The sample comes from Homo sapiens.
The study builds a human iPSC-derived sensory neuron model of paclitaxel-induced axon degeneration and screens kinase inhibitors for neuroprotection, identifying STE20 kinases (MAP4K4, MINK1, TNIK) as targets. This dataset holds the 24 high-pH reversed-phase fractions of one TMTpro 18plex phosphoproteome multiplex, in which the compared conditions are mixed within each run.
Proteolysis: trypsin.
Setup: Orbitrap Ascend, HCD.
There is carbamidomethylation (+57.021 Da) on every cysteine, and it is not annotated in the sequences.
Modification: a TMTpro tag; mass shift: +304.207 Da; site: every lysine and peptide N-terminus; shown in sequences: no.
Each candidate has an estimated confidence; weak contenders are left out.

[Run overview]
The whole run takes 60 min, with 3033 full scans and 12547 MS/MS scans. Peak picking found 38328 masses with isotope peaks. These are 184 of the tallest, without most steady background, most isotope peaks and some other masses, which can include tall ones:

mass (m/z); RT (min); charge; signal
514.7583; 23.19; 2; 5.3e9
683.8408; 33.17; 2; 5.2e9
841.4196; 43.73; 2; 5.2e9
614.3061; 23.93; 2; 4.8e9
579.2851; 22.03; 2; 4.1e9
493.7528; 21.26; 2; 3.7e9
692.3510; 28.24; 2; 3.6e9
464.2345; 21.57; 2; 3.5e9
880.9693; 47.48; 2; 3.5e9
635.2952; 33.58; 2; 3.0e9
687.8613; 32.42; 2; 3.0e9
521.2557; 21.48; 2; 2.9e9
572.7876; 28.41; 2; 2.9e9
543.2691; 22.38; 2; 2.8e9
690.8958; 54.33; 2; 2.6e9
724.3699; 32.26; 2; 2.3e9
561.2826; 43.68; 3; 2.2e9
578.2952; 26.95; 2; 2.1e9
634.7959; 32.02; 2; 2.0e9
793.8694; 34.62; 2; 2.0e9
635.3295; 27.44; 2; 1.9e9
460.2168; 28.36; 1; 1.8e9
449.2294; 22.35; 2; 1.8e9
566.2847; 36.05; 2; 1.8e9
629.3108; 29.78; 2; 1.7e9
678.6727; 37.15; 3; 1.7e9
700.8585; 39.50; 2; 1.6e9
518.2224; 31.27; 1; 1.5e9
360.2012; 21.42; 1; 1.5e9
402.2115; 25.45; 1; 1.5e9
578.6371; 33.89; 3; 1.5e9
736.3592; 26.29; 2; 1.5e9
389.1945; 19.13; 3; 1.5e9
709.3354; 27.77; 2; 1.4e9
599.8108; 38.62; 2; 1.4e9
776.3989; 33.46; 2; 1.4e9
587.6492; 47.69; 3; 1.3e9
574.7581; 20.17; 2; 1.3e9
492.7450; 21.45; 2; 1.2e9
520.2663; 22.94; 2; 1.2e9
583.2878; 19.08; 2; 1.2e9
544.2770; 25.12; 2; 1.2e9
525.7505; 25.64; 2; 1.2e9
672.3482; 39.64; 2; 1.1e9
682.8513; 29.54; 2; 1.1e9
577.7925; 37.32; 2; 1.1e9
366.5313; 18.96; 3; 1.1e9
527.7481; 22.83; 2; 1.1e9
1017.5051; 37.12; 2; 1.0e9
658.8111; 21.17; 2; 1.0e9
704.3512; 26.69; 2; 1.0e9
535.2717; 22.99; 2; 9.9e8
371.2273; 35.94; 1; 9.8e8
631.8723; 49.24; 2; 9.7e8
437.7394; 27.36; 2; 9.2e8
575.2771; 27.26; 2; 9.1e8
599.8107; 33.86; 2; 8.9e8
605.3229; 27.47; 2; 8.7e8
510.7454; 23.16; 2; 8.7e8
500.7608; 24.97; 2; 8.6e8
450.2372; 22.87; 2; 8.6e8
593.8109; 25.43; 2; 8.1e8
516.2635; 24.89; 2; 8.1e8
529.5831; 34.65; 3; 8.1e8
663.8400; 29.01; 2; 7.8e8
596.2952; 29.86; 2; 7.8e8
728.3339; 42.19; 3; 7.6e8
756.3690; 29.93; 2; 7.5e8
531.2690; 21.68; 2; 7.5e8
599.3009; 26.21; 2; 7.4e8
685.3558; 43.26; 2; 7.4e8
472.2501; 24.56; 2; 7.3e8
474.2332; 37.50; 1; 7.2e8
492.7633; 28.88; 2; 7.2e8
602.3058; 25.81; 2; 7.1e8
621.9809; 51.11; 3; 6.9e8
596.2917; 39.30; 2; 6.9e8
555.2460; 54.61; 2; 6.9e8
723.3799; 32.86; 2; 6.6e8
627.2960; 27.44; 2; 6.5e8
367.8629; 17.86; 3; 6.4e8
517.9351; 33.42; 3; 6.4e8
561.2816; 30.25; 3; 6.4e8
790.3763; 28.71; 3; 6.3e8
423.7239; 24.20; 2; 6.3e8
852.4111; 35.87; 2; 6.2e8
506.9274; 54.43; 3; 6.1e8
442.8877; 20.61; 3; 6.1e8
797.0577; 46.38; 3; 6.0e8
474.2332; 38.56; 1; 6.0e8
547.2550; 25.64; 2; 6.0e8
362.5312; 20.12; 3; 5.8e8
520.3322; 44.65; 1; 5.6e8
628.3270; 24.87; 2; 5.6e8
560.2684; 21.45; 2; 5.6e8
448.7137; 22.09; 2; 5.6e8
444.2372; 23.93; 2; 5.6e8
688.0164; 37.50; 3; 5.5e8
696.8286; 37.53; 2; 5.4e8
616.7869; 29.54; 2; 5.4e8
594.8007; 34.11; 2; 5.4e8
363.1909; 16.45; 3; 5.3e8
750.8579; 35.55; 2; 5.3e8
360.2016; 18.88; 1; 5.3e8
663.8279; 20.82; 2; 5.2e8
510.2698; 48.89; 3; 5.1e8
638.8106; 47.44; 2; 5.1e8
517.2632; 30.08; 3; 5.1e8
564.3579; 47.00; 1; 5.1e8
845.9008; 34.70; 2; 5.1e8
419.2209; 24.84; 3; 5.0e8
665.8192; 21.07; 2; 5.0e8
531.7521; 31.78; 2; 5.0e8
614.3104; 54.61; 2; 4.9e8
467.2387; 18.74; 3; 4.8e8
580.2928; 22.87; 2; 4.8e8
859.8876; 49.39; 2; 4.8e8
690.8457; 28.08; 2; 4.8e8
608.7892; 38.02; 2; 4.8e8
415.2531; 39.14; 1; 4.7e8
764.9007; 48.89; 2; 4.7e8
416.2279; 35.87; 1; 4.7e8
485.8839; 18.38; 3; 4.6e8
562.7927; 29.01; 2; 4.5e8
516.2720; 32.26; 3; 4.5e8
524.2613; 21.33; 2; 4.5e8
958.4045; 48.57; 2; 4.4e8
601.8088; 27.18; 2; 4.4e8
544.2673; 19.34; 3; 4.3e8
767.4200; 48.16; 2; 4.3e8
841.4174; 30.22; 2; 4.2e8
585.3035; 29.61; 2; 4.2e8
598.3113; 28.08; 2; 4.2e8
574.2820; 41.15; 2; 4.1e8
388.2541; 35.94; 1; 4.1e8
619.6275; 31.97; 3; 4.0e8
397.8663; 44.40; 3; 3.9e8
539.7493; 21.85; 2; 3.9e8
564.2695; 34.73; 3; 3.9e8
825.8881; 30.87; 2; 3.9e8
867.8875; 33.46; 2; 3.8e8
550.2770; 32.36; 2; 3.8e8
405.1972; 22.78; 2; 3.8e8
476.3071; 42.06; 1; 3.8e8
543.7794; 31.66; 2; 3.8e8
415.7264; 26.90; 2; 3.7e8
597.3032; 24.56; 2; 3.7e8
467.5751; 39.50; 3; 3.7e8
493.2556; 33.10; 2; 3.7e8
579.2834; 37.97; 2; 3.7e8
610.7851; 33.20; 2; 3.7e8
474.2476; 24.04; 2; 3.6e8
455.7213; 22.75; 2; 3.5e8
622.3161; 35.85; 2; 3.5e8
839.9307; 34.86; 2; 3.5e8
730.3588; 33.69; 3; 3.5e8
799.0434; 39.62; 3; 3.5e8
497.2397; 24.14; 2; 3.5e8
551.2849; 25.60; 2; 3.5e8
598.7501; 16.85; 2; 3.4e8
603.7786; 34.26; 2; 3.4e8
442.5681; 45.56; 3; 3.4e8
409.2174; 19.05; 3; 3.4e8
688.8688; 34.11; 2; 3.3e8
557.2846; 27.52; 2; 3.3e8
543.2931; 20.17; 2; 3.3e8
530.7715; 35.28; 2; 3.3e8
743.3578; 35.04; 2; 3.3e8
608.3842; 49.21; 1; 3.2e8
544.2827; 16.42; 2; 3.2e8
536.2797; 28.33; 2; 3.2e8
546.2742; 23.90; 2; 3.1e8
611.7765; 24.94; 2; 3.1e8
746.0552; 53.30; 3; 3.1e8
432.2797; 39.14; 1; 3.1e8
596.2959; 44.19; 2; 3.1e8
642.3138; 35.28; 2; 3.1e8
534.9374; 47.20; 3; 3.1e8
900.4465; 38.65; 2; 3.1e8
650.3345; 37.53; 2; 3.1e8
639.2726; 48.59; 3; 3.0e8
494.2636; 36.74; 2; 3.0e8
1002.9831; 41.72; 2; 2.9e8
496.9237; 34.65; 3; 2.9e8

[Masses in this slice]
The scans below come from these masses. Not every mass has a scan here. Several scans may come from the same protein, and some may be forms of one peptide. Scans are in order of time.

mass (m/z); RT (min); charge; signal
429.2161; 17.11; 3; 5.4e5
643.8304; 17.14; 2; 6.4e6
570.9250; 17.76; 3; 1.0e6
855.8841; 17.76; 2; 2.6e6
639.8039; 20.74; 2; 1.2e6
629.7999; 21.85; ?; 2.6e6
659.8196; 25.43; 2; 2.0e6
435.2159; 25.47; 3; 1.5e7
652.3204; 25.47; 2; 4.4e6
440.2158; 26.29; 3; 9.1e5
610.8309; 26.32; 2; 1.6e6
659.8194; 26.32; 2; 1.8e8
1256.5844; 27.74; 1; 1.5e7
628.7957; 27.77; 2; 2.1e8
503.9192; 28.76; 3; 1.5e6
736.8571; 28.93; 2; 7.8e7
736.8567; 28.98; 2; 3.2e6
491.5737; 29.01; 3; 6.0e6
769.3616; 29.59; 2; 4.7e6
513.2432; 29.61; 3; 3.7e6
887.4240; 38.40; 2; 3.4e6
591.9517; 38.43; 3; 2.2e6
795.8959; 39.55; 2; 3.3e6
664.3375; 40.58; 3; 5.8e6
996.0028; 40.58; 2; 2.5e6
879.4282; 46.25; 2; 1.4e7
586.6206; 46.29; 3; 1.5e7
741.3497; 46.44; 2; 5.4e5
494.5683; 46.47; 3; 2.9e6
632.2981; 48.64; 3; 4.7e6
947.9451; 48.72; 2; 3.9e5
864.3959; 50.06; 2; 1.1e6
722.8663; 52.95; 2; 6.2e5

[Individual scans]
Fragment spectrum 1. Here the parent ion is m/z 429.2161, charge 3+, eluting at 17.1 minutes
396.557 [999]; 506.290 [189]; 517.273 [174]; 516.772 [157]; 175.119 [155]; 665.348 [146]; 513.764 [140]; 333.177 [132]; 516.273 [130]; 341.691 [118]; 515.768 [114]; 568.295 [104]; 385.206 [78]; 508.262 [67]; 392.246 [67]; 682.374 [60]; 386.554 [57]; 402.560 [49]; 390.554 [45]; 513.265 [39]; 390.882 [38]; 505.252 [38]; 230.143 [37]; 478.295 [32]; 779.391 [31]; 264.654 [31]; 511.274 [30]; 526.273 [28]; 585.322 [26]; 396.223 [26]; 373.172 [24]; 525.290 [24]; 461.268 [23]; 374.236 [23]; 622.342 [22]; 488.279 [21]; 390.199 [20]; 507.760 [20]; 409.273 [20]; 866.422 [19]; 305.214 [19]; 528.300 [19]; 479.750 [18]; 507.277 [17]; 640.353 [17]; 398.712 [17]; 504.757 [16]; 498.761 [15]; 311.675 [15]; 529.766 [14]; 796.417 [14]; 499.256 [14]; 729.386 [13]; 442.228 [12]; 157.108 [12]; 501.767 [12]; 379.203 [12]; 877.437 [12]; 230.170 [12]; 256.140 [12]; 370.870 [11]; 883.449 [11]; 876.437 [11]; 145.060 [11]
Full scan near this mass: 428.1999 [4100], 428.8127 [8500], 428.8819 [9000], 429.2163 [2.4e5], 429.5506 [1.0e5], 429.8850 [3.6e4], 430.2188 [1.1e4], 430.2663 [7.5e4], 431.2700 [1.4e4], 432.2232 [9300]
Possible peptides:
#1 SNPGS[Phospho]QRR: 0.80
Fragment matches: y1-H2O 157.108 | y1 175.119 | y3^2+ 230.143 | y4-H3PO4^2+ 264.654 | intact tag 305.214 | y6-H3PO4^2+ 341.691 | b1 392.246 | prec-H3PO4^3+ 396.557 | y7-H3PO4^2+ 398.712 | a2 478.295 | b2-H2O 488.279 | b2 506.290 | b7-H3PO4^2+ 507.277 | y4-H3PO4 528.300 | b3-H2O 585.322 | y6-H3PO4 682.374 | b5-H3PO4 729.386 | y7-H3PO4 796.417

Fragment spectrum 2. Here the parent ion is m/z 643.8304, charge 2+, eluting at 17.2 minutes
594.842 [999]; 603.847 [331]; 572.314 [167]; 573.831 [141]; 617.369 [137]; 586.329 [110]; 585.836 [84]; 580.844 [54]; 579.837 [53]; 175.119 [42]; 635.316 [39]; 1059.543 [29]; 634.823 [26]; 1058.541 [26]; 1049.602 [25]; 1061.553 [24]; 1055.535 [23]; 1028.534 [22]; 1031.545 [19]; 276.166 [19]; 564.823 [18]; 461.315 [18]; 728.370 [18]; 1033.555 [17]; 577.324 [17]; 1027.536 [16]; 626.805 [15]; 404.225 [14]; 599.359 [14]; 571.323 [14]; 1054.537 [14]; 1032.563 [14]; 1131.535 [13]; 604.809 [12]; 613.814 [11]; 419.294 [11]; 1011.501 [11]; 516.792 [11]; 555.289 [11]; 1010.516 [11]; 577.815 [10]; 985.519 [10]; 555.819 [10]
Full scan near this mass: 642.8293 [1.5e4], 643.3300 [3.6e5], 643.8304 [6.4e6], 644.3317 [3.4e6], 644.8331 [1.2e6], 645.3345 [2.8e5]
Possible peptides:
#1 RSS[Phospho]PAQTR: 0.90
#2 RS[Phospho]SPAQTR: 0.10
Fragment matches (first sequence): y1 175.119 | y2 276.166 | y3 404.225 | b1 461.315 | y5-NH3 555.289 | y5 572.314 | prec-H3PO4^2+ 594.842 | b3-H3PO4 617.369 | prec-H2O^2+ 634.823 | prec-NH3^2+ 635.316 | y7-H3PO4 728.370 | b6 1011.501

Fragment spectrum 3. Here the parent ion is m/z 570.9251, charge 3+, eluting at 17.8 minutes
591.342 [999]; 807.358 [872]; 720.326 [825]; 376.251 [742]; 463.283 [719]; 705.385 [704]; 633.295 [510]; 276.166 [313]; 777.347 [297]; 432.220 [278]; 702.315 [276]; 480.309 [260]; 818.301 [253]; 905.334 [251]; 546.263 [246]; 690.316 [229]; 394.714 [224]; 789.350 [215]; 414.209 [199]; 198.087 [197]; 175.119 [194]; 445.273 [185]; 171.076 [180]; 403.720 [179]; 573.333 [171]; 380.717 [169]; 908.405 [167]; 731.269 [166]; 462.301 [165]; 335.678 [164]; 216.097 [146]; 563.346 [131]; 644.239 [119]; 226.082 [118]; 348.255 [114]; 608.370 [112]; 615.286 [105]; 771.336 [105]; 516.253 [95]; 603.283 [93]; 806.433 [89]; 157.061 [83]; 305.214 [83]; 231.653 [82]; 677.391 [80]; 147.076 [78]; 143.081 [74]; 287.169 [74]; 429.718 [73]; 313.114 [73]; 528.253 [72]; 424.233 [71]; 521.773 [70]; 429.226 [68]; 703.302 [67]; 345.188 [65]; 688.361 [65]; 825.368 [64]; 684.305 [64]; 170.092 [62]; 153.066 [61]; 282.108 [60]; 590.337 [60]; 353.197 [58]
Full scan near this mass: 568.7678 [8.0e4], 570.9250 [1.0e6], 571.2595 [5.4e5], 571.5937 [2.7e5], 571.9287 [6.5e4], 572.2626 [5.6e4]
Possible peptides:
#1 ASQNTSSSNSS[Phospho]TR: 0.85
#2 ASQNTSSSNS[Phospho]STR: 0.05
Fragment matches (first sequence): y1 175.119 | int SQ-H2O 198.087 | int SQ 216.097 | y2 276.166 | intact tag 305.214 | y3-H3PO4 345.188 | a1 348.255 | b1 376.251 | y4-H3PO4 432.220 | b2-H2O 445.273 | b2 463.283 | y5-H3PO4 546.263 | a3 563.346 | b3-H2O 573.333 | b3 591.342 | y6-H3PO4 633.295 | y5 644.239 | a4 677.391 | b4-NH3 688.361 | b4 705.385 | y7-H3PO4 720.326 | y6 731.269 | b5 806.433 | y8-H3PO4 807.358 | y7 818.301 | y8 905.334 | y9-H3PO4 908.405

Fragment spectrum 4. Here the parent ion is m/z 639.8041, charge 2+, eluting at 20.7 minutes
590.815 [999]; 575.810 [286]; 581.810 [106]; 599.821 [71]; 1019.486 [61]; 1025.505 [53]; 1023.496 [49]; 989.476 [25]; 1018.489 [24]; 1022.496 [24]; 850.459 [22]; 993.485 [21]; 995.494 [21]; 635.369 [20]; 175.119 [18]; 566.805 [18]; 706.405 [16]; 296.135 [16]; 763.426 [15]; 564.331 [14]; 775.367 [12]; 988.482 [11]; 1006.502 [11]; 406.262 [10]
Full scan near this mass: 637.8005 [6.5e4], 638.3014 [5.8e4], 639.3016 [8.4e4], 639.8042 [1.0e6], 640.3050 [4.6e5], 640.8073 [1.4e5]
Possible peptides:
#1 TSAAAGSSS[Phospho]R: 0.55
#2 TSAAAGSS[Phospho]SR: 0.40
Fragment matches (first sequence): y1 175.119 | b1 406.262 | b3 564.331 | prec-H3PO4^2+ 590.815 | b4 635.369 | b5 706.405 | b6 763.426 | y9-H3PO4 775.367 | b7 850.459

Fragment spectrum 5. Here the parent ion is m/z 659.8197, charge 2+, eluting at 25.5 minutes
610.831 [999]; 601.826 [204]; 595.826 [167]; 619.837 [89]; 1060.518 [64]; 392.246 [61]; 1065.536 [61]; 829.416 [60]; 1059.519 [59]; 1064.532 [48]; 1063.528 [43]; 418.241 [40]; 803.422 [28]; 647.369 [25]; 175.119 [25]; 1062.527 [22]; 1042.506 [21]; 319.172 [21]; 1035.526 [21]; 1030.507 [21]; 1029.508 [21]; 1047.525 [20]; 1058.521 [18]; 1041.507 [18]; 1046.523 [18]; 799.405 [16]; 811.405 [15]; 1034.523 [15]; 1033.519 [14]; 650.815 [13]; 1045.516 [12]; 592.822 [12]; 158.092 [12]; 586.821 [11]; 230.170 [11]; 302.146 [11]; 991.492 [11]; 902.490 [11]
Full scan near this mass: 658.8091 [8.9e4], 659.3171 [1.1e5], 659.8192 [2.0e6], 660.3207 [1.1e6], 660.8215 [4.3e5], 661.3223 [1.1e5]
Possible peptides:
#1 SPSASS[Phospho]VGSR: 0.50
#2 SPSAS[Phospho]SVGSR: 0.45
Fragment matches (first sequence): y1-NH3 158.092 | y1 175.119 | y3-NH3 302.146 | y3 319.172 | b1 392.246 | y4 418.241 | prec-H3PO4^2+ 610.831 | b4 647.369 | prec-H2O^2+ 650.815 | b6-H3PO4 803.422 | y9-H3PO4 829.416 | b7-H3PO4 902.490

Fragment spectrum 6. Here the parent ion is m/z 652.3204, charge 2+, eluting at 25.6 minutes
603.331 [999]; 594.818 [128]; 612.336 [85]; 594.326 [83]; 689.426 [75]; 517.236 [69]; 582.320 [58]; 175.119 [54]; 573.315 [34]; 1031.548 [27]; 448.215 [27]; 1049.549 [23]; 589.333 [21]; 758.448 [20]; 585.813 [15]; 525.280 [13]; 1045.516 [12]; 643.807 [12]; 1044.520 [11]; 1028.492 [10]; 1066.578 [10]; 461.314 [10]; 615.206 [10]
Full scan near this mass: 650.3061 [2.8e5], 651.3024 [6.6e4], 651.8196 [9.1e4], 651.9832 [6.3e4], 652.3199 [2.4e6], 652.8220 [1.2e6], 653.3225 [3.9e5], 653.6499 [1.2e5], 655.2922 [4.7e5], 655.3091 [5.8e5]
Possible peptides:
#1 RLDS[Phospho]SGER: 0.98
Fragment matches: y1 175.119 | y4 448.215 | b1 461.314 | y5-H3PO4 517.236 | prec-H3PO4^2+ 603.331 | prec-NH3^2+ 643.807 | b3 689.426 | b4-H3PO4 758.448 | b7-H3PO4 1031.548

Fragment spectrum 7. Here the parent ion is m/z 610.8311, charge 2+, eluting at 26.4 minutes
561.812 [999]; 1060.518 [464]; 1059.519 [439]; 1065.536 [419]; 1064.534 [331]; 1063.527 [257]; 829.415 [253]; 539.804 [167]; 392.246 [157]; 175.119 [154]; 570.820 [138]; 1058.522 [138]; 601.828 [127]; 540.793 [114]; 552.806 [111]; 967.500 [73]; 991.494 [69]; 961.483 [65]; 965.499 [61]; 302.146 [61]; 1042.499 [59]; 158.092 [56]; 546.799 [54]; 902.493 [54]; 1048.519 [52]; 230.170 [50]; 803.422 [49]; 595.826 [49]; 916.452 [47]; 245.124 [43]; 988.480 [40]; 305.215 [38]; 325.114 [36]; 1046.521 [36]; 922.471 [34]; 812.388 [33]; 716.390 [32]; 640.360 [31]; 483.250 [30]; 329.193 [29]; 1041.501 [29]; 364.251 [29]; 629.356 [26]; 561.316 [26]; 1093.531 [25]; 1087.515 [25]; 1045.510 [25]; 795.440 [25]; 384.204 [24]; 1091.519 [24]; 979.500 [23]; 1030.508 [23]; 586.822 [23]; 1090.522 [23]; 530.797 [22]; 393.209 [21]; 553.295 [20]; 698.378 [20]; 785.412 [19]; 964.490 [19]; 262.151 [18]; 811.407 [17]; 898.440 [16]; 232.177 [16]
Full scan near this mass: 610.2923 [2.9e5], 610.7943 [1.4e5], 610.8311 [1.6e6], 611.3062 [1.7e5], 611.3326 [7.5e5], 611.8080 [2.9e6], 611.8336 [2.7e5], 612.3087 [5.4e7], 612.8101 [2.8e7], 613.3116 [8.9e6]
Possible peptides:
#1 SPS[Dehydrated]ASSVGSR: 0.50
#2 SPSAS[Dehydrated]SVGSR: 0.35
Fragment matches (first sequence): y1-NH3 158.092 | y1 175.119 | y2-NH3 245.124 | y2 262.151 | y3-NH3 302.146 | intact tag 305.215 | a1 364.251 | b1 392.246 | prec-H2O^2+ 601.828 | b4 629.356 | b5-H2O 698.378 | b5 716.390 | b6-H2O 785.412 | b6 803.422 | y9-H2O 811.407 | y9-NH3 812.388 | y9 829.415 | b7 902.493

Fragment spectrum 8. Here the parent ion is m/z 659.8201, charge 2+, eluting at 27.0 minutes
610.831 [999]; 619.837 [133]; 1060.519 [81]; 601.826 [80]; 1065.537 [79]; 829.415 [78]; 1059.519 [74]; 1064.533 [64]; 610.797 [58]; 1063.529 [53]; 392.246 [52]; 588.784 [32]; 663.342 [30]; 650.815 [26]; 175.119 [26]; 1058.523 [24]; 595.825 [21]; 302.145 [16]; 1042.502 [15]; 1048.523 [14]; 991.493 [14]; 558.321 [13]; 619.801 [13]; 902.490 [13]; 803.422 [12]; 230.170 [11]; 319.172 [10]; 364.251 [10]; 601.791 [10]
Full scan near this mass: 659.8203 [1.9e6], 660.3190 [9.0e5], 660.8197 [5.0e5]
Possible peptides:
#1 SPS[Phospho]ASSVGSR: 0.90
Fragment matches: y1 175.119 | y3-NH3 302.145 | y3 319.172 | a1 364.251 | b1 392.246 | b3-H3PO4 558.321 | prec-H3PO4^2+ 610.831 | prec-H2O^2+ 650.815 | y7 663.342 | b6-H3PO4 803.422 | y9-H3PO4 829.415 | b7-H3PO4 902.490

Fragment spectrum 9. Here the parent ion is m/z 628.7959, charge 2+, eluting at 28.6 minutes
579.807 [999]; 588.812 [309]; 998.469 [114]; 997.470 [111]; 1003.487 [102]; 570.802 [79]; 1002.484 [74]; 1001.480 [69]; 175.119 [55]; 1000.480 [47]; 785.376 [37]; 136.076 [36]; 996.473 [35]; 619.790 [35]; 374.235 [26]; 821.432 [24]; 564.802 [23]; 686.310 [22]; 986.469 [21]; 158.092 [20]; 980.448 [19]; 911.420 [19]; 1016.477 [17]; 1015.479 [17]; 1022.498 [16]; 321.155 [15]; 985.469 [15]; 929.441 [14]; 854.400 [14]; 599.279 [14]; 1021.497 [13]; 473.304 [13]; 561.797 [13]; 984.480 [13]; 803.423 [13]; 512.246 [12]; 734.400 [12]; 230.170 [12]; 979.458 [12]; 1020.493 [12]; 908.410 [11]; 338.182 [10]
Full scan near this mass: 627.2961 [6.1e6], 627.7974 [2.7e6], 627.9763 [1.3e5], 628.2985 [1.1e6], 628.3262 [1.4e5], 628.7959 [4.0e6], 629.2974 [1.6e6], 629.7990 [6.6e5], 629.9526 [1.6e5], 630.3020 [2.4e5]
Possible peptides:
#1 S[Phospho]VSSSSYR: 0.99
Fragment matches: imm(Y) 136.076 | y1-NH3 158.092 | y1 175.119 | y2-NH3 321.155 | y2 338.182 | b2-H3PO4 473.304 | y4 512.246 | prec-H3PO4^2+ 579.807 | y5 599.279 | prec-H2O^2+ 619.790 | y6 686.310 | b5-H3PO4 734.400 | y7 785.376 | b6-H3PO4 821.432

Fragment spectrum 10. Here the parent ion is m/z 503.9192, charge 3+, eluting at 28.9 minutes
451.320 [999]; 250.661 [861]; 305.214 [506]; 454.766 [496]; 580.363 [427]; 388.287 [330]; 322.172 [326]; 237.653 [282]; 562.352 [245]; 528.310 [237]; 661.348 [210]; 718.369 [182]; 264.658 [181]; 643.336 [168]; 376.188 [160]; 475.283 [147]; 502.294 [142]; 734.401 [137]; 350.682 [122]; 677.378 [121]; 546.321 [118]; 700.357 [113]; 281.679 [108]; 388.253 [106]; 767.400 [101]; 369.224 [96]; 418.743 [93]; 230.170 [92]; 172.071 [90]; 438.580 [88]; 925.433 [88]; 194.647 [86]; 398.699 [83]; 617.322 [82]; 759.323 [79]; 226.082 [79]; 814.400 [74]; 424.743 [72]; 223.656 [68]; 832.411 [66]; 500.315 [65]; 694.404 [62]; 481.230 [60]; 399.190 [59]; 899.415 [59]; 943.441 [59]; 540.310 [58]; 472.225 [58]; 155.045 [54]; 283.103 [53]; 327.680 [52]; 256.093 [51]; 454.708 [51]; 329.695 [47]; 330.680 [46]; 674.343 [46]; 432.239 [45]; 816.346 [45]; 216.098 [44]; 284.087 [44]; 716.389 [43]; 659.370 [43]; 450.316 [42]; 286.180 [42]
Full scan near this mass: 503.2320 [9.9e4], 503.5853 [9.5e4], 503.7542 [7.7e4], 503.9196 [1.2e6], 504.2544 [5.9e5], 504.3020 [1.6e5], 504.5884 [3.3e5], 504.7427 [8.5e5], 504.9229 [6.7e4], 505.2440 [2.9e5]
Possible peptides:
#1 T[Phospho]SADGNEK: 0.65
#2 TS[Phospho]ADGNEK: 0.35
Fragment matches (first sequence): y2-H2O^2+ 281.679 | intact tag 305.214 | y1 451.320 | b2-H3PO4 475.283 | b3-H3PO4 546.321 | y2-H2O 562.352 | y2 580.363 | b4-H3PO4 661.348 | y3-NH3 677.378 | y3 694.404 | b5-H3PO4 718.369 | y4-NH3 734.401 | b4 759.323 | b5 816.346 | b6-H3PO4 832.411

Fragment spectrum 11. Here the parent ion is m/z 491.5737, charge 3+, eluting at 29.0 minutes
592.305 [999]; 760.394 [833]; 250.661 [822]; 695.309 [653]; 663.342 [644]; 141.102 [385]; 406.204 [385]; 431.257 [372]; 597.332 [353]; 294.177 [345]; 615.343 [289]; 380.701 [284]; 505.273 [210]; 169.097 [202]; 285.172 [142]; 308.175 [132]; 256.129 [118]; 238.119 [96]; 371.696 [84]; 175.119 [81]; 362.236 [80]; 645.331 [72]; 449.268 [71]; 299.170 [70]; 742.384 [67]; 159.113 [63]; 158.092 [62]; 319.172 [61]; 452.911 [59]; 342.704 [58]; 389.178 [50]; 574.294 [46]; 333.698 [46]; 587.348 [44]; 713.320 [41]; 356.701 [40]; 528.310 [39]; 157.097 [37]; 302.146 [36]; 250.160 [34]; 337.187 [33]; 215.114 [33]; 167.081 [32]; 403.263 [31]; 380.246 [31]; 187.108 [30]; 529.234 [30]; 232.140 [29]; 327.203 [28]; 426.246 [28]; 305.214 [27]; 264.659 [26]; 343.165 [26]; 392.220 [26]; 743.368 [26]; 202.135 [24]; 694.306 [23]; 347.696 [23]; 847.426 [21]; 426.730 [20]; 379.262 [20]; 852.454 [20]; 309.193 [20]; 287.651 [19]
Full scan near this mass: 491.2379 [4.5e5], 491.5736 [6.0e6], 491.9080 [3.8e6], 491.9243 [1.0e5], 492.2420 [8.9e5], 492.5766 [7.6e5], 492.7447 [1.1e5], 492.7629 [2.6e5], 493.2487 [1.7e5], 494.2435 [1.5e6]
Possible peptides:
#1 GS[Phospho]PSPASVSSGR: 0.99
Fragment matches: int PA-CO 141.102 | y1-NH3 158.092 | int SV-CO 159.113 | int PA 169.097 | y1 175.119 | int SV 187.108 | y2-NH3 215.114 | y2 232.140 | int SPA-H2O 238.119 | int SPA 256.129 | y6-H2O^2+ 287.651 | y3-NH3 302.146 | intact tag 305.214 | y3 319.172 | b1 362.236 | y8-H2O^2+ 371.696 | y8^2+ 380.701 | y4-NH3 389.178 | y4 406.204 | b2-H3PO4 431.257 | y5 505.273 | b3-H3PO4 528.310 | b2 529.234 | y6-H2O 574.294 | y6 592.305 | b4-H3PO4 615.343 | y7-H2O 645.331 | y7 663.342 | b4-H2O 695.309 | b4 713.320 | y8-H2O 742.384 | y8-NH3 743.368 | y8 760.394 | y9 847.426

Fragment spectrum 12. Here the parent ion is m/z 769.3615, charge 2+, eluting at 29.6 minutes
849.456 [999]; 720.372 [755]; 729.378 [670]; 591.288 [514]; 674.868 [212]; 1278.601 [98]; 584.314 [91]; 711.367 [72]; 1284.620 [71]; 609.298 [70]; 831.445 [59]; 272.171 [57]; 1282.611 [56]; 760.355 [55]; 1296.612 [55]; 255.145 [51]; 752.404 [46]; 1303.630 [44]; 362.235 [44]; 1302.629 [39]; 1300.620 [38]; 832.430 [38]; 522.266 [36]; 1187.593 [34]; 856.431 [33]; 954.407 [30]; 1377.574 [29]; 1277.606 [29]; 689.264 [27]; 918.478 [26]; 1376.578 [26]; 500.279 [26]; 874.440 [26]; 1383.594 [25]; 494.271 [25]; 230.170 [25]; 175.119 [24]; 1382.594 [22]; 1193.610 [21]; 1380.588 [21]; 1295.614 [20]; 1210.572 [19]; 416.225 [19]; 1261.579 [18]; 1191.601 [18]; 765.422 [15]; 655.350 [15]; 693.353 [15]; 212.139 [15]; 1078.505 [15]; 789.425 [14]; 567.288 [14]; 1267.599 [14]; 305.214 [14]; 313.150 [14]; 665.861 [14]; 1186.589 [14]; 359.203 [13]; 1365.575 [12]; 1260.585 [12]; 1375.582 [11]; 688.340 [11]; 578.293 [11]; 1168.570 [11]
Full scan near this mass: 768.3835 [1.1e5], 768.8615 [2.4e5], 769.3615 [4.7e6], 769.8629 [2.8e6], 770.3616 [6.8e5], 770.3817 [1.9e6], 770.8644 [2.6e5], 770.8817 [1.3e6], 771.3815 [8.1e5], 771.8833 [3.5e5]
Possible peptides:
#1 GCS[Phospho]PPAPAGSPR: 0.99
Fragment matches: y1 175.119 | y2-NH3 255.145 | y2 272.171 | intact tag 305.214 | int PAGS 313.150 | y3 359.203 | b1 362.235 | y4 416.225 | a2 494.271 | b2 522.266 | y6-NH3 567.288 | y6 584.314 | b3-H3PO4 591.288 | y7 655.350 | b4-H3PO4 688.340 | b3 689.264 | prec-H3PO4^2+ 720.372 | y8 752.404 | prec-H2O^2+ 760.355 | y9-H2O 831.445 | y9-NH3 832.430 | y9 849.456 | b6-H3PO4 856.431 | y10-H3PO4 918.478 | b6 954.407 | y11-H3PO4 1078.505 | b10-H3PO4 1168.570

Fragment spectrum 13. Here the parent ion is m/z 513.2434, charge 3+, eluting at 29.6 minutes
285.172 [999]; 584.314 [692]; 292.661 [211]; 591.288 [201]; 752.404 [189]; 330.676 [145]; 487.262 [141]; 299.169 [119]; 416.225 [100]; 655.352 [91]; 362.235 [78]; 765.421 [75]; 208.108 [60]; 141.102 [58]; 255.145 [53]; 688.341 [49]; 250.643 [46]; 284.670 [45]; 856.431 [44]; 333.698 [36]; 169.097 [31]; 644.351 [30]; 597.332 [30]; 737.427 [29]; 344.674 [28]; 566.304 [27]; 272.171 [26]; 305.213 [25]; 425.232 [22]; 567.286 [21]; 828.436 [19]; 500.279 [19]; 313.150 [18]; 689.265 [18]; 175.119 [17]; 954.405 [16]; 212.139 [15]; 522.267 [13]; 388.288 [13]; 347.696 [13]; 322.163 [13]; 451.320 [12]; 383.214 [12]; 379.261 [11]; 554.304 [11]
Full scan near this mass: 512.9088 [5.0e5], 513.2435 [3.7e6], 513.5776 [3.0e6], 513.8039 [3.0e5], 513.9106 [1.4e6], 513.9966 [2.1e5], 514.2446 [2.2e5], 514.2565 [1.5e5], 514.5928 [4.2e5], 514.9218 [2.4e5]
The same neutral mass as scan 12, in a different charge state and at about the same time. Recurring here: that scan's b3, b6, y1, y2, y4, y6, y7 and y8.
Possible peptides:
#1 GCS[Phospho]PPAPAGSPR: 0.99
Fragment matches: int PA-CO 141.102 | int PA 169.097 | y1 175.119 | y2-NH3 255.145 | y2 272.171 | y6^2+ 292.661 | intact tag 305.213 | int PAGS 313.150 | b1 362.235 | y4 416.225 | y9^2+ 425.232 | y5 487.262 | b2 522.267 | y6-H2O 566.304 | y6-NH3 567.286 | y6 584.314 | b3-H3PO4 591.288 | y7 655.352 | b4-H3PO4 688.341 | b3 689.265 | y8 752.404 | b6-H3PO4 856.431 | b6 954.405

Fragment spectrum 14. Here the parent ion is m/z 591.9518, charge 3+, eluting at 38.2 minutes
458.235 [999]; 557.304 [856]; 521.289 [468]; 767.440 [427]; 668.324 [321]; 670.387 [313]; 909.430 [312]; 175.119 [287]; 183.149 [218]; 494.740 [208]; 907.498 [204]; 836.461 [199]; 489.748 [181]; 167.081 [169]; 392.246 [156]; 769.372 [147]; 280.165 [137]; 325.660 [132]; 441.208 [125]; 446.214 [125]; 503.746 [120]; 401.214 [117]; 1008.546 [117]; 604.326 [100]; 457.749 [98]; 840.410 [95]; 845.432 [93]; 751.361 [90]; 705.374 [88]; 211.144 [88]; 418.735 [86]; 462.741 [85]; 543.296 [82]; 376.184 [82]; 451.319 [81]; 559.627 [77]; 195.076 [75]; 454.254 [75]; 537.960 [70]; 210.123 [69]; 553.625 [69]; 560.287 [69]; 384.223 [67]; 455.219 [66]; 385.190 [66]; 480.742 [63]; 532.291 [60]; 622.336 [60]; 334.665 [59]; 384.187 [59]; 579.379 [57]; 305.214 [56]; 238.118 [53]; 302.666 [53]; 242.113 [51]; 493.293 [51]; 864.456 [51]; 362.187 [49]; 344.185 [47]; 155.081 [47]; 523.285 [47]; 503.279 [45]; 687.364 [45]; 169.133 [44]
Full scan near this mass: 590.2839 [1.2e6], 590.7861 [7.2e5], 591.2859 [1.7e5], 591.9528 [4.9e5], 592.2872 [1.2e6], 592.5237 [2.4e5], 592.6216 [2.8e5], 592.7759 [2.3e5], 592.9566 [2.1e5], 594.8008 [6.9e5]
Possible peptides:
#1 SEM[Oxidation]TAS[Phospho]PLVGPER: 0.99
Fragment matches: int GP 155.081 | y1 175.119 | int PL-CO 183.149 | int PL 211.144 | intact tag 305.214 | y3-NH3 384.187 | y7^2+ 384.223 | b1 392.246 | y3 401.214 | y8-H3PO4^2+ 418.735 | y4-NH3 441.208 | y9-H3PO4^2+ 454.254 | y4 458.235 | a2 493.293 | b2-H2O 503.279 | b2 521.289 | y5 557.304 | b3-CH4SO 604.326 | b3 668.324 | y6 670.387 | b4-CH4SO 705.374 | b4-H2O 751.361 | y7 767.440 | b4 769.372 | y8-H3PO4 836.461 | b5 840.410 | y9-H3PO4 907.498 | b6-H3PO4 909.430 | y10-H3PO4 1008.546

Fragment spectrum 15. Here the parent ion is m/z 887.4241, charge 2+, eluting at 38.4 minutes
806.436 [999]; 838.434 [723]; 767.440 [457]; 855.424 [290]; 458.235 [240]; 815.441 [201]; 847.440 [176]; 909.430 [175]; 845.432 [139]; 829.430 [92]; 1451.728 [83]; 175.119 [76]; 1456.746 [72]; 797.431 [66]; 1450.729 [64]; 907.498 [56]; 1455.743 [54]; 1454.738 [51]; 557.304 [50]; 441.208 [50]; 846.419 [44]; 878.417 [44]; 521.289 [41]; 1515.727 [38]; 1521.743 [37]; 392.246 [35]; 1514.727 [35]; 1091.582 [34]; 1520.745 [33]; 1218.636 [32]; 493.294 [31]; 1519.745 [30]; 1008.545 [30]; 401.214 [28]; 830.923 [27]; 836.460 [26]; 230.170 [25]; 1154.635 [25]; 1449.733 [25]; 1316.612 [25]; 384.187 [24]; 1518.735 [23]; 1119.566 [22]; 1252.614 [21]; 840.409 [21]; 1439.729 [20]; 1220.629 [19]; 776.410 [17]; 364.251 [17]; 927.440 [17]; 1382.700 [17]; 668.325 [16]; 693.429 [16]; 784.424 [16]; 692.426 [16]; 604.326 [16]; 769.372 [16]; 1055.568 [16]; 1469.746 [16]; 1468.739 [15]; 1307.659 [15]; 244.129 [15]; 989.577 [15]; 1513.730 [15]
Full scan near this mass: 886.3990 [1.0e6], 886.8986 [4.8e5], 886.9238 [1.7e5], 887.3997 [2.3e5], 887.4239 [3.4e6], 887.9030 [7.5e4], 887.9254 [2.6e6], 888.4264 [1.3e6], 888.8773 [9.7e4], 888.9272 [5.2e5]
Same neutral mass as scan 14, in a different charge state and at about the same time. Recurring here: that scan's b3, b4, b5, y1, y3, y4, y5 and y7.
Possible peptides:
#1 SEM[Oxidation]TAS[Phospho]PLVGPER: 0.99
Fragment matches: y1 175.119 | a1 364.251 | y3-NH3 384.187 | b1 392.246 | y3 401.214 | y4-NH3 441.208 | y4 458.235 | a2 493.294 | b2 521.289 | y5 557.304 | b3-CH4SO 604.326 | b3 668.325 | y7 767.440 | b4 769.372 | b5-CH4SO 776.410 | y8-H3PO4 836.460 | prec-H3PO4^2+ 838.434 | b5 840.409 | prec-CH4SO^2+ 855.424 | prec-H2O^2+ 878.417 | y9-H3PO4 907.498 | b6-H3PO4 909.430 | y10-H3PO4 1008.545 | b8-H3PO4 1119.566 | b9-H3PO4 1218.636 | b9-CH4SO 1252.614 | b9 1316.612

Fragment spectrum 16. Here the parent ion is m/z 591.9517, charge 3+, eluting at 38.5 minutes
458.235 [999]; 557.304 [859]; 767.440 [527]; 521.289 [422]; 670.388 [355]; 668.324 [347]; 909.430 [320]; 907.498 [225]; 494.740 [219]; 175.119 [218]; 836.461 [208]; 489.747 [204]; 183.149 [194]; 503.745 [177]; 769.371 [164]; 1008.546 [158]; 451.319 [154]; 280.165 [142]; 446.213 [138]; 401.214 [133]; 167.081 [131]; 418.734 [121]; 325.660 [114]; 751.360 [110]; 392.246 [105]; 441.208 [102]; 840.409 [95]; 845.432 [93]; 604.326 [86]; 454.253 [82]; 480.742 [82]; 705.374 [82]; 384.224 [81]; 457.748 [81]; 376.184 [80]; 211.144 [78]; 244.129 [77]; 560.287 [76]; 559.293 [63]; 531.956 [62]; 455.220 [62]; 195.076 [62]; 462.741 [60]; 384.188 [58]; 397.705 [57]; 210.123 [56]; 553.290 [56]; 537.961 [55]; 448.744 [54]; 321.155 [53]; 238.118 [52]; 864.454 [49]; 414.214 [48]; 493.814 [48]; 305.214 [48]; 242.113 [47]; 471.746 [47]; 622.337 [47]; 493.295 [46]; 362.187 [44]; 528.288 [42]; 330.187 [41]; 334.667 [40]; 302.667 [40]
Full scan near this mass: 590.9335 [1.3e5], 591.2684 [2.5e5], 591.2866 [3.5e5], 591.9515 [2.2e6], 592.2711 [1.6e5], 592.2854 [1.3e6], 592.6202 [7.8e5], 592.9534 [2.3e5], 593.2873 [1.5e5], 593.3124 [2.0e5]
The same precursor as scan 14 and at about the same time. The peaks in common include that scan's b5, y1, y3, y4, y5, y6, y7 and y7^2+.
Possible peptides:
#1 SEM[Oxidation]TAS[Phospho]PLVGPER: 0.99
Fragment matches: y1 175.119 | int PL-CO 183.149 | int PL 211.144 | intact tag 305.214 | y3-NH3 384.188 | y7^2+ 384.224 | b1 392.246 | y3 401.214 | y8-H3PO4^2+ 418.734 | y4-NH3 441.208 | y9-H3PO4^2+ 454.253 | y4 458.235 | a2 493.295 | b2 521.289 | y5 557.304 | prec-H3PO4^3+ 559.293 | b3-CH4SO 604.326 | b3 668.324 | y6 670.388 | b4-CH4SO 705.374 | b4-H2O 751.360 | y7 767.440 | b4 769.371 | y8-H3PO4 836.461 | b5 840.409 | y9-H3PO4 907.498 | b6-H3PO4 909.430 | y10-H3PO4 1008.546

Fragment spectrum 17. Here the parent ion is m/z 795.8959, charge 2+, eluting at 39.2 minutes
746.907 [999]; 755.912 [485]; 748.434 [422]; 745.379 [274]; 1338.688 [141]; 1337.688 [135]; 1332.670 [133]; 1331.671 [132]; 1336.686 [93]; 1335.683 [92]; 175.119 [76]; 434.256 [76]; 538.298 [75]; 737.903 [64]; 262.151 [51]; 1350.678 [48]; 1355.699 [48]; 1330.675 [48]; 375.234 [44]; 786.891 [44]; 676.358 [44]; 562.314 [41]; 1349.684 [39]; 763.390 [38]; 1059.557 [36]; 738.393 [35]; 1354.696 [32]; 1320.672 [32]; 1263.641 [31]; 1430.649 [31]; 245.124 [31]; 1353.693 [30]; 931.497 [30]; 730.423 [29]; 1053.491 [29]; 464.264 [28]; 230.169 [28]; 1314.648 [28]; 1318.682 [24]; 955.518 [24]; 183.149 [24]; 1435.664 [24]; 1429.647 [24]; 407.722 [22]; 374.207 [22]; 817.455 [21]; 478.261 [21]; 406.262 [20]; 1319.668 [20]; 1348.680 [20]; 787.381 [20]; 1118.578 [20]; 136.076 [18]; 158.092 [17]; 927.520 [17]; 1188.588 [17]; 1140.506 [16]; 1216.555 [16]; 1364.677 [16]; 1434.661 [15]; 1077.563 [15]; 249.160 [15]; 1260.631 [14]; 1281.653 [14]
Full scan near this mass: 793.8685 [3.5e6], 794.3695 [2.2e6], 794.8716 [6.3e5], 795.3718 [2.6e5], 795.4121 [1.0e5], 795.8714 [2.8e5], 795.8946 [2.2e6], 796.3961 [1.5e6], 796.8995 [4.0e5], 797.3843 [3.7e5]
Possible peptides:
#1 EQNS[Phospho]PIYISR: 0.99
Fragment matches: imm(Y) 136.076 | y1-NH3 158.092 | y1 175.119 | y2-NH3 245.124 | y2 262.151 | int PIY 374.207 | y3 375.234 | a1 406.262 | b1 434.256 | y4 538.298 | b2 562.314 | b3 676.358 | y6-H2O 730.423 | b4-H3PO4 745.379 | prec-H3PO4^2+ 746.907 | y6 748.434 | prec-H2O^2+ 786.891 | prec-NH3^2+ 787.381 | y7-H3PO4 817.455 | y8-H3PO4 931.497 | b6-H3PO4 955.518 | b6 1053.491 | y9-H3PO4 1059.557 | b7-H3PO4 1118.578 | y9-NH3 1140.506 | b7 1216.555

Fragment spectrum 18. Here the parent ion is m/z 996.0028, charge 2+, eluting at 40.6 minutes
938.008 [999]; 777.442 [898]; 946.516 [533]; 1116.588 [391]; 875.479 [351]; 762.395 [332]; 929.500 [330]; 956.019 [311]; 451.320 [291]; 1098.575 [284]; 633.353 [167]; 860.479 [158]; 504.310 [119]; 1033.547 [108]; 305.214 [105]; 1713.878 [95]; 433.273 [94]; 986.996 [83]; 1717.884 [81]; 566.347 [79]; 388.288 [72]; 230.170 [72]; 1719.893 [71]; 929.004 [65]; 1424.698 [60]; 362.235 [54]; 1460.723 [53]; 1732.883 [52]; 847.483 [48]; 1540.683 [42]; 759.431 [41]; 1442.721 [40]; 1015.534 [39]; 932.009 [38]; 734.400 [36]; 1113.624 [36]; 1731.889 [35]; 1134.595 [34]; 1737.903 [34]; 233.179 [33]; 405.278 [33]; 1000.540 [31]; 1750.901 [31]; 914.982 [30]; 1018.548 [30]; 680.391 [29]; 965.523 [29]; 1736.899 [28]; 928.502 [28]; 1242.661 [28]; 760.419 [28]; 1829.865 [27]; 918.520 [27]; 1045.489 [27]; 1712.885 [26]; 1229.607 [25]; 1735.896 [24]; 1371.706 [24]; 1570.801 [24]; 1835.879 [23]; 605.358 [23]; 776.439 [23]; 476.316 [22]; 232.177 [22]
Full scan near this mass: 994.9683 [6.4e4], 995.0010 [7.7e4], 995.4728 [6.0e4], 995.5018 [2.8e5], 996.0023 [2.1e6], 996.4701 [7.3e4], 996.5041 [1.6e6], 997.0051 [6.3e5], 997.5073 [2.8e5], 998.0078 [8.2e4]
Possible peptides:
#1 GAAEELAST[Phospho]PNDK: 0.99
Fragment matches: intact tag 305.214 | b1 362.235 | a2 405.278 | b2 433.273 | y1 451.320 | a3 476.316 | b3 504.310 | y2 566.347 | a4 605.358 | b4 633.353 | y3 680.391 | a5 734.400 | y4-H2O 759.431 | y4-NH3 760.419 | b5 762.395 | y4 777.442 | a6 847.483 | y5-H3PO4 860.479 | b6 875.479 | a7 918.520 | b7-H2O 928.502 | b7 946.516 | prec-H2O^2+ 986.996 | b8-H2O 1015.534 | y7-H3PO4 1018.548 | b8 1033.547 | y6 1045.489 | b9-H3PO4 1116.588 | y8 1229.607 | b12 1540.683

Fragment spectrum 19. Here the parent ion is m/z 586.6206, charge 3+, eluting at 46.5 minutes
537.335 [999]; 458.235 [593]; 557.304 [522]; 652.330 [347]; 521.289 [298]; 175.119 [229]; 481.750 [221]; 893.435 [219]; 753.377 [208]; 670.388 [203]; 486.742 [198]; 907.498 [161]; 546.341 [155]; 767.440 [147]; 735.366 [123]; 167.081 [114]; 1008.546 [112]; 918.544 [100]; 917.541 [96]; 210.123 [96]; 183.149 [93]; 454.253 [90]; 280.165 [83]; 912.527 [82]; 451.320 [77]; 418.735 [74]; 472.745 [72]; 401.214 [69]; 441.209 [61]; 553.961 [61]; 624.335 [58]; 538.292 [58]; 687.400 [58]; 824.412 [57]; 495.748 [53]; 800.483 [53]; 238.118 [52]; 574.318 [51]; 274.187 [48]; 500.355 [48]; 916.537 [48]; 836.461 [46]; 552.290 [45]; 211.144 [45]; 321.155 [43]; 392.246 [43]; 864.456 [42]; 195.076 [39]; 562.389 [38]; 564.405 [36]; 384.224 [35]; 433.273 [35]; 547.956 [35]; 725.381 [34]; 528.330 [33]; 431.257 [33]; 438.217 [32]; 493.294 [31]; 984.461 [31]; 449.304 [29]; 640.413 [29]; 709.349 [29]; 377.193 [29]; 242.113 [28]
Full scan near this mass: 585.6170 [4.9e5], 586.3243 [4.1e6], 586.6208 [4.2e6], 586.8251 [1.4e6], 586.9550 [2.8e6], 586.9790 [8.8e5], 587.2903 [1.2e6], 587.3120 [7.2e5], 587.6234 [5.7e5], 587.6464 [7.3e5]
Compared with scan 16, the neutral mass is about 15.99 Da lighter. The peaks in common include that scan's b2, y1, y3, y4, y5, y6, y7 and y7^2+. Moved by the same mass: that scan's b3 to 652.330, b4 to 753.377, b5 to 824.412.
Possible peptides:
#1 SEMTAS[Phospho]PLVGPER: 0.99
Fragment matches: y1 175.119 | int PL-CO 183.149 | int PL 211.144 | y7^2+ 384.224 | b1 392.246 | y3 401.214 | y8-H3PO4^2+ 418.735 | y4-NH3 441.209 | y9-H3PO4^2+ 454.253 | y4 458.235 | a2 493.294 | b2 521.289 | prec-H3PO4^3+ 553.961 | y5 557.304 | a3 624.335 | b3 652.330 | y6 670.388 | a4 725.381 | b4-H2O 735.366 | b4 753.377 | y7 767.440 | b5 824.412 | y8-H3PO4 836.461 | b6-H3PO4 893.435 | y9-H3PO4 907.498 | y10-H3PO4 1008.546

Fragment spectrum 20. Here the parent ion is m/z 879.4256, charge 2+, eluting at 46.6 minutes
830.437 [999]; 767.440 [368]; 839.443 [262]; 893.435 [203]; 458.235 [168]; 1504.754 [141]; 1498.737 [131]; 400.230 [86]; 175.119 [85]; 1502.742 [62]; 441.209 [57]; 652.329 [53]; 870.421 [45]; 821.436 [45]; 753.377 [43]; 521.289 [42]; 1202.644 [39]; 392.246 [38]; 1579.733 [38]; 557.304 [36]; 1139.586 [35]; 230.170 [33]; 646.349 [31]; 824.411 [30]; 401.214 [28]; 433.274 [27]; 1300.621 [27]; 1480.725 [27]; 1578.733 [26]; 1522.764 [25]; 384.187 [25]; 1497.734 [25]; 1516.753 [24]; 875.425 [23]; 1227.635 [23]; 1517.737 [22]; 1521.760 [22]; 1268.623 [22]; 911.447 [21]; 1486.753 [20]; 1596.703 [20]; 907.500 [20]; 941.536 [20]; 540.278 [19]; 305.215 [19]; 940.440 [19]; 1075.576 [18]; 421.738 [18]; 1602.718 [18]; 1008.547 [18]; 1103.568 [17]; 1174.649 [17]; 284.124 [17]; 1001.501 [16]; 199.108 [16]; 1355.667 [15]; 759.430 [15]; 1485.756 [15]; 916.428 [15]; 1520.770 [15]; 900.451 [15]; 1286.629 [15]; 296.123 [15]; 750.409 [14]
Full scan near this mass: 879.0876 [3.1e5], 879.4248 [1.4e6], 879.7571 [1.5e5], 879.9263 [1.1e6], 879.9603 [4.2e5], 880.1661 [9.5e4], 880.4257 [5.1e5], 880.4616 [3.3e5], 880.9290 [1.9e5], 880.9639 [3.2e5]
Same neutral mass as scan 19, in a different charge state and at about the same time. The peaks in common include scan 19's b3, b4, b5, y1, y3, y4, y5 and y7.
Possible peptides:
#1 SEMTAS[Phospho]PLVGPER: 0.99
Fragment matches: y1 175.119 | int GPE 284.124 | intact tag 305.215 | y3-NH3 384.187 | b1 392.246 | y3 401.214 | y4-NH3 441.209 | y4 458.235 | b2 521.289 | y5-NH3 540.278 | y5 557.304 | b3 652.329 | y7-NH3 750.409 | b4 753.377 | y7 767.440 | b5 824.411 | prec-H3PO4^2+ 830.437 | prec-H2O^2+ 870.421 | b6-H3PO4 893.435 | y9-H3PO4 907.500 | y8-H2O 916.428 | y10-H3PO4 1008.547 | b8-H3PO4 1103.568 | y11-H3PO4 1139.586 | b9-H3PO4 1202.644 | y12-H3PO4 1268.623 | b9 1300.621 | b12-H3PO4 1485.756 | b12-H3PO4 isotope 1486.753

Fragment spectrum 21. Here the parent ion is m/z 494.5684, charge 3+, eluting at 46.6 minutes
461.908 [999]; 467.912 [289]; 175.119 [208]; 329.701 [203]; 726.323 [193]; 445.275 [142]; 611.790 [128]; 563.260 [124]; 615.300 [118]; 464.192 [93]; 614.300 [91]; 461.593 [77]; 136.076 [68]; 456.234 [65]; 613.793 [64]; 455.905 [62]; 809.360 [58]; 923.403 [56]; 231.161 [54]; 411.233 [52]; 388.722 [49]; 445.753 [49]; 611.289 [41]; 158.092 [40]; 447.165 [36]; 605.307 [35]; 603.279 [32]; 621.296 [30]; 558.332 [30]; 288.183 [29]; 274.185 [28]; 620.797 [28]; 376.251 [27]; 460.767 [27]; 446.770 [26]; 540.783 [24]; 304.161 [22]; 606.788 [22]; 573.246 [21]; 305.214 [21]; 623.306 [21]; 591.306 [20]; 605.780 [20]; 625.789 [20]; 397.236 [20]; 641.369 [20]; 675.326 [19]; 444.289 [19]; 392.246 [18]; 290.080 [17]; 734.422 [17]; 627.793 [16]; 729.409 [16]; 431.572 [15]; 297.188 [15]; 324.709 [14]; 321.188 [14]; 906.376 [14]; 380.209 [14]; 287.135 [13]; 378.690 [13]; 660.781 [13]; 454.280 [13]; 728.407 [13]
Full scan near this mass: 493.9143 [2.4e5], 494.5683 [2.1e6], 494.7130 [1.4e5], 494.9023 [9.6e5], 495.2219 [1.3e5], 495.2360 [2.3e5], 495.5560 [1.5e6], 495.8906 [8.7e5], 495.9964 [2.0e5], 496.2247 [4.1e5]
Possible peptides:
#1 RNT[Phospho]YVCER: 0.99
Fragment matches: imm(Y) 136.076 | y1-NH3 158.092 | y1 175.119 | b1^2+ 231.161 | y2-NH3 287.135 | b2^2+ 288.183 | int CE 290.080 | y2 304.161 | intact tag 305.214 | b3-H3PO4^2+ 329.701 | b3^2+ 378.690 | b4-H3PO4^2+ 411.233 | y3-NH3 447.165 | b5-H3PO4^2+ 460.767 | prec-H3PO4^3+ 461.908 | y3 464.192 | b6-H3PO4^2+ 540.783 | b2-NH3 558.332 | y4 563.260 | b7-H3PO4^2+ 605.307 | y5 726.323 | y6-H3PO4 809.360 | y7-H3PO4 923.403

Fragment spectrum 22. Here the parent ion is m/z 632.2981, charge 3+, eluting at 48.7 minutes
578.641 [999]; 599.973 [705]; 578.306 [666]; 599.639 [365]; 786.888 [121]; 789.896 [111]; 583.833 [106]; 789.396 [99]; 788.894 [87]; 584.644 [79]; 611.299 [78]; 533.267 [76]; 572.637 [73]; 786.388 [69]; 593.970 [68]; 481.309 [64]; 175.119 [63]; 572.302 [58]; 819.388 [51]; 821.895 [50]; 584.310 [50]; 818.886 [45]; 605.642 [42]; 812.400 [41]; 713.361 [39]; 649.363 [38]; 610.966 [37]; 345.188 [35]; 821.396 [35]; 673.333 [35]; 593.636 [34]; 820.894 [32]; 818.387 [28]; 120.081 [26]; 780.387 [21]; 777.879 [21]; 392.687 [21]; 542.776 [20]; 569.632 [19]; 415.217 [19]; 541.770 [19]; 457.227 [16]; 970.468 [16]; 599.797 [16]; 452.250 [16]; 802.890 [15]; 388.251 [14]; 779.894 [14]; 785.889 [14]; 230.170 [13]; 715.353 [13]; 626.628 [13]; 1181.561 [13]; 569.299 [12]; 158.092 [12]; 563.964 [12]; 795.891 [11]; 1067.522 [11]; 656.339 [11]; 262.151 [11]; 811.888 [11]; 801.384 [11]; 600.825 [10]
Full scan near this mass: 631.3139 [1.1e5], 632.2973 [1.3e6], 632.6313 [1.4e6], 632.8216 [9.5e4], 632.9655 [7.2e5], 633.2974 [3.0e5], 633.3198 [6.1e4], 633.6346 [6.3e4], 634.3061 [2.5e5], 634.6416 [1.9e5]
Possible peptides:
#1 M[Oxidation]FGGPGTAS[Phospho]RPSSSR: 0.90
#2 M[Oxidation]FGGPGT[Phospho]ASRPSSSR: 0.05
Fragment matches (first sequence): imm(F) 120.081 | y1-NH3 158.092 | y1 175.119 | y2 262.151 | y6^2+ 345.188 | y8-H3PO4^2+ 415.217 | b1 452.250 | y5 533.267 | y11-H3PO4^2+ 542.776 | prec-H3PO4^3+ 599.639 | y13-H3PO4^2+ 599.797 | prec-H3PO4^3+ isotope 599.973 | prec-CH4SO^3+ 610.966 | prec-CH4SO^3+ isotope 611.299 | prec-NH3^3+ 626.628 | b4-CH4SO 649.363 | b3 656.339 | y14-H3PO4^2+ 673.333 | b4 713.361

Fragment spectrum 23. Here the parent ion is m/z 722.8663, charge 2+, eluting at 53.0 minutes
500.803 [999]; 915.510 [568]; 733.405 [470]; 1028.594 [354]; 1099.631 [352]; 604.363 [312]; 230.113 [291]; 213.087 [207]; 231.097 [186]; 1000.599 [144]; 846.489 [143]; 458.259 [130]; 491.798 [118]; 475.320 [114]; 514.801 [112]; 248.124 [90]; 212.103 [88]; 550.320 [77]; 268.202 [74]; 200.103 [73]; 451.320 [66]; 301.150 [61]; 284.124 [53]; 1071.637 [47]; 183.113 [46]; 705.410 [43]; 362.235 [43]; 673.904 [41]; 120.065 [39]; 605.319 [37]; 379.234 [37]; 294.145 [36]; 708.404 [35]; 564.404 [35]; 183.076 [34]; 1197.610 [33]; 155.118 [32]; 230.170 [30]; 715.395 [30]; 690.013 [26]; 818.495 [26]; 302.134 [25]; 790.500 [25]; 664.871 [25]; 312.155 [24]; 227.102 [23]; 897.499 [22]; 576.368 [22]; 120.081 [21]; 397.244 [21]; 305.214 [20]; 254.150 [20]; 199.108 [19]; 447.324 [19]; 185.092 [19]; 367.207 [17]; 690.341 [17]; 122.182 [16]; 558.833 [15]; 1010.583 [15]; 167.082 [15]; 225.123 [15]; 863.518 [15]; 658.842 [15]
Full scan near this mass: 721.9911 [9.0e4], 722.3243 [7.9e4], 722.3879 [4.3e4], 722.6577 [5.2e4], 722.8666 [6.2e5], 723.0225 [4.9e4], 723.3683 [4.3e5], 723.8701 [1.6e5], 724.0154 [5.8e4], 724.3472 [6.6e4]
Possible peptides:
#1 GLEELS[Phospho]LAQT: 0.99
Fragment matches: y1 120.065 | int AQ 200.103 | y2-H2O 230.113 | y2-NH3 231.097 | y2 248.124 | y3-H2O 301.150 | y3-NH3 302.134 | intact tag 305.214 | b1 362.235 | a2 447.324 | b2 475.320 | a3 576.368 | b3 604.363 | a4 705.410 | b4-H2O 715.395 | b4 733.405 | a5 818.495 | b5 846.489 | b6-H3PO4 915.510 | b7-H3PO4 1028.594 | b8-H3PO4 1099.631 | b8 1197.610

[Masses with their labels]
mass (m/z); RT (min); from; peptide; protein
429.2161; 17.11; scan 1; SNPGS[Phospho]QRR (uncertain); KIF26B, if the peptide is right
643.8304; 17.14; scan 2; RSS[Phospho]PAQTR (site uncertain); C6orf136 (or a close relative)
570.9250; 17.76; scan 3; ASQNTSSSNSS[Phospho]TR (site uncertain); ZFR
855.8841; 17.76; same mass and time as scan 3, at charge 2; ASQNTSSSNSS[Phospho]TR (site uncertain); ZFR
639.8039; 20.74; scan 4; TSAAAGSSS[Phospho]R (site uncertain); HECTD1
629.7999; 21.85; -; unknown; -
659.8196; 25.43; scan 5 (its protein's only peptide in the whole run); SPSASS[Phospho]VGSR (site uncertain); TRIM24 (rests on one peptide)
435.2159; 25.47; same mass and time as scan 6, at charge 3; RLDS[Phospho]SGER; HECTD1
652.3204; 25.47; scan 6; RLDS[Phospho]SGER; HECTD1
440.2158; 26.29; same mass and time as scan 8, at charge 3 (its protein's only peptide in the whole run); SPS[Phospho]ASSVGSR; TRIM24 (rests on one peptide)
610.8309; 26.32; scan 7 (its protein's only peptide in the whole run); SPS[Dehydrated]ASSVGSR (site uncertain); TRIM24 (rests on one peptide)
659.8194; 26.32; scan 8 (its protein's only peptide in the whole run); SPS[Phospho]ASSVGSR; TRIM24 (rests on one peptide)
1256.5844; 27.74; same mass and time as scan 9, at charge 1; S[Phospho]VSSSSYR; VIM
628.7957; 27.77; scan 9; S[Phospho]VSSSSYR; VIM
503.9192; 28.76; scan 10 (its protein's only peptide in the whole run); T[Phospho]SADGNEK (site uncertain); YWHAG (rests on one peptide)
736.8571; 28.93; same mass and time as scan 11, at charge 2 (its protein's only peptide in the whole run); GS[Phospho]PSPASVSSGR; ARAF (rests on one peptide)
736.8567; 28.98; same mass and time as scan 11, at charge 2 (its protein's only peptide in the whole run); GS[Phospho]PSPASVSSGR; ARAF (rests on one peptide)
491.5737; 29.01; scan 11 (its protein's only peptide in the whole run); GS[Phospho]PSPASVSSGR; ARAF (rests on one peptide)
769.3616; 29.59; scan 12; GCS[Phospho]PPAPAGSPR; FAM117A
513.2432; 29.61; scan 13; GCS[Phospho]PPAPAGSPR; FAM117A
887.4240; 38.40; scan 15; SEM[Oxidation]TAS[Phospho]PLVGPER; MARK1
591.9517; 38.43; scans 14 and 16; SEM[Oxidation]TAS[Phospho]PLVGPER; MARK1
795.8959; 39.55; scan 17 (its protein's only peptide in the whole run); EQNS[Phospho]PIYISR; LIN7B (or a close relative) (rests on one peptide)
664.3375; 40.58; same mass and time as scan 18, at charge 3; GAAEELAST[Phospho]PNDK; FAM117A
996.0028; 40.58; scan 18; GAAEELAST[Phospho]PNDK; FAM117A
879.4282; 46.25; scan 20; SEMTAS[Phospho]PLVGPER; MARK1
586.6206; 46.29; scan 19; SEMTAS[Phospho]PLVGPER; MARK1
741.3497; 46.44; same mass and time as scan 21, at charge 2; RNT[Phospho]YVCER; MARK1
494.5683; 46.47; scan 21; RNT[Phospho]YVCER; MARK1
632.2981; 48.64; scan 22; M[Oxidation]FGGPGTAS[Phospho]RPSSSR (site uncertain); VIM
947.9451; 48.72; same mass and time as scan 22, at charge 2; M[Oxidation]FGGPGTAS[Phospho]RPSSSR (site uncertain); VIM
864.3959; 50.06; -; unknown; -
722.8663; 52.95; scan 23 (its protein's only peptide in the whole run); GLEELS[Phospho]LAQT; CLCN7 (rests on one peptide)

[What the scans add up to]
- Scans 4 and 6: 2 peptides of E3 ubiquitin-protein ligase HECTD1 (HECTD1, Q9ULT8). These scans cover residues 354-361 and 1372-1381 of its 2610 residues.
- Scans 9 and 22: 2 peptides of Vimentin (VIM, P08670). These scans cover residues 5-12 and 14-28 of its 466 residues.
- Scans 12, 13 and 18: 2 peptides of Protein FAM117A (FAM117A, Q9C073). These scans cover residues 27-38 and 291-303 of its 453 residues.
- Scans 14, 15, 16, 19, 20 and 21: 2 peptides of Serine/threonine-protein kinase MARK1 (MARK1, Q9P0L2). These scans cover residues 470-482 and 502-509 of its 795 residues.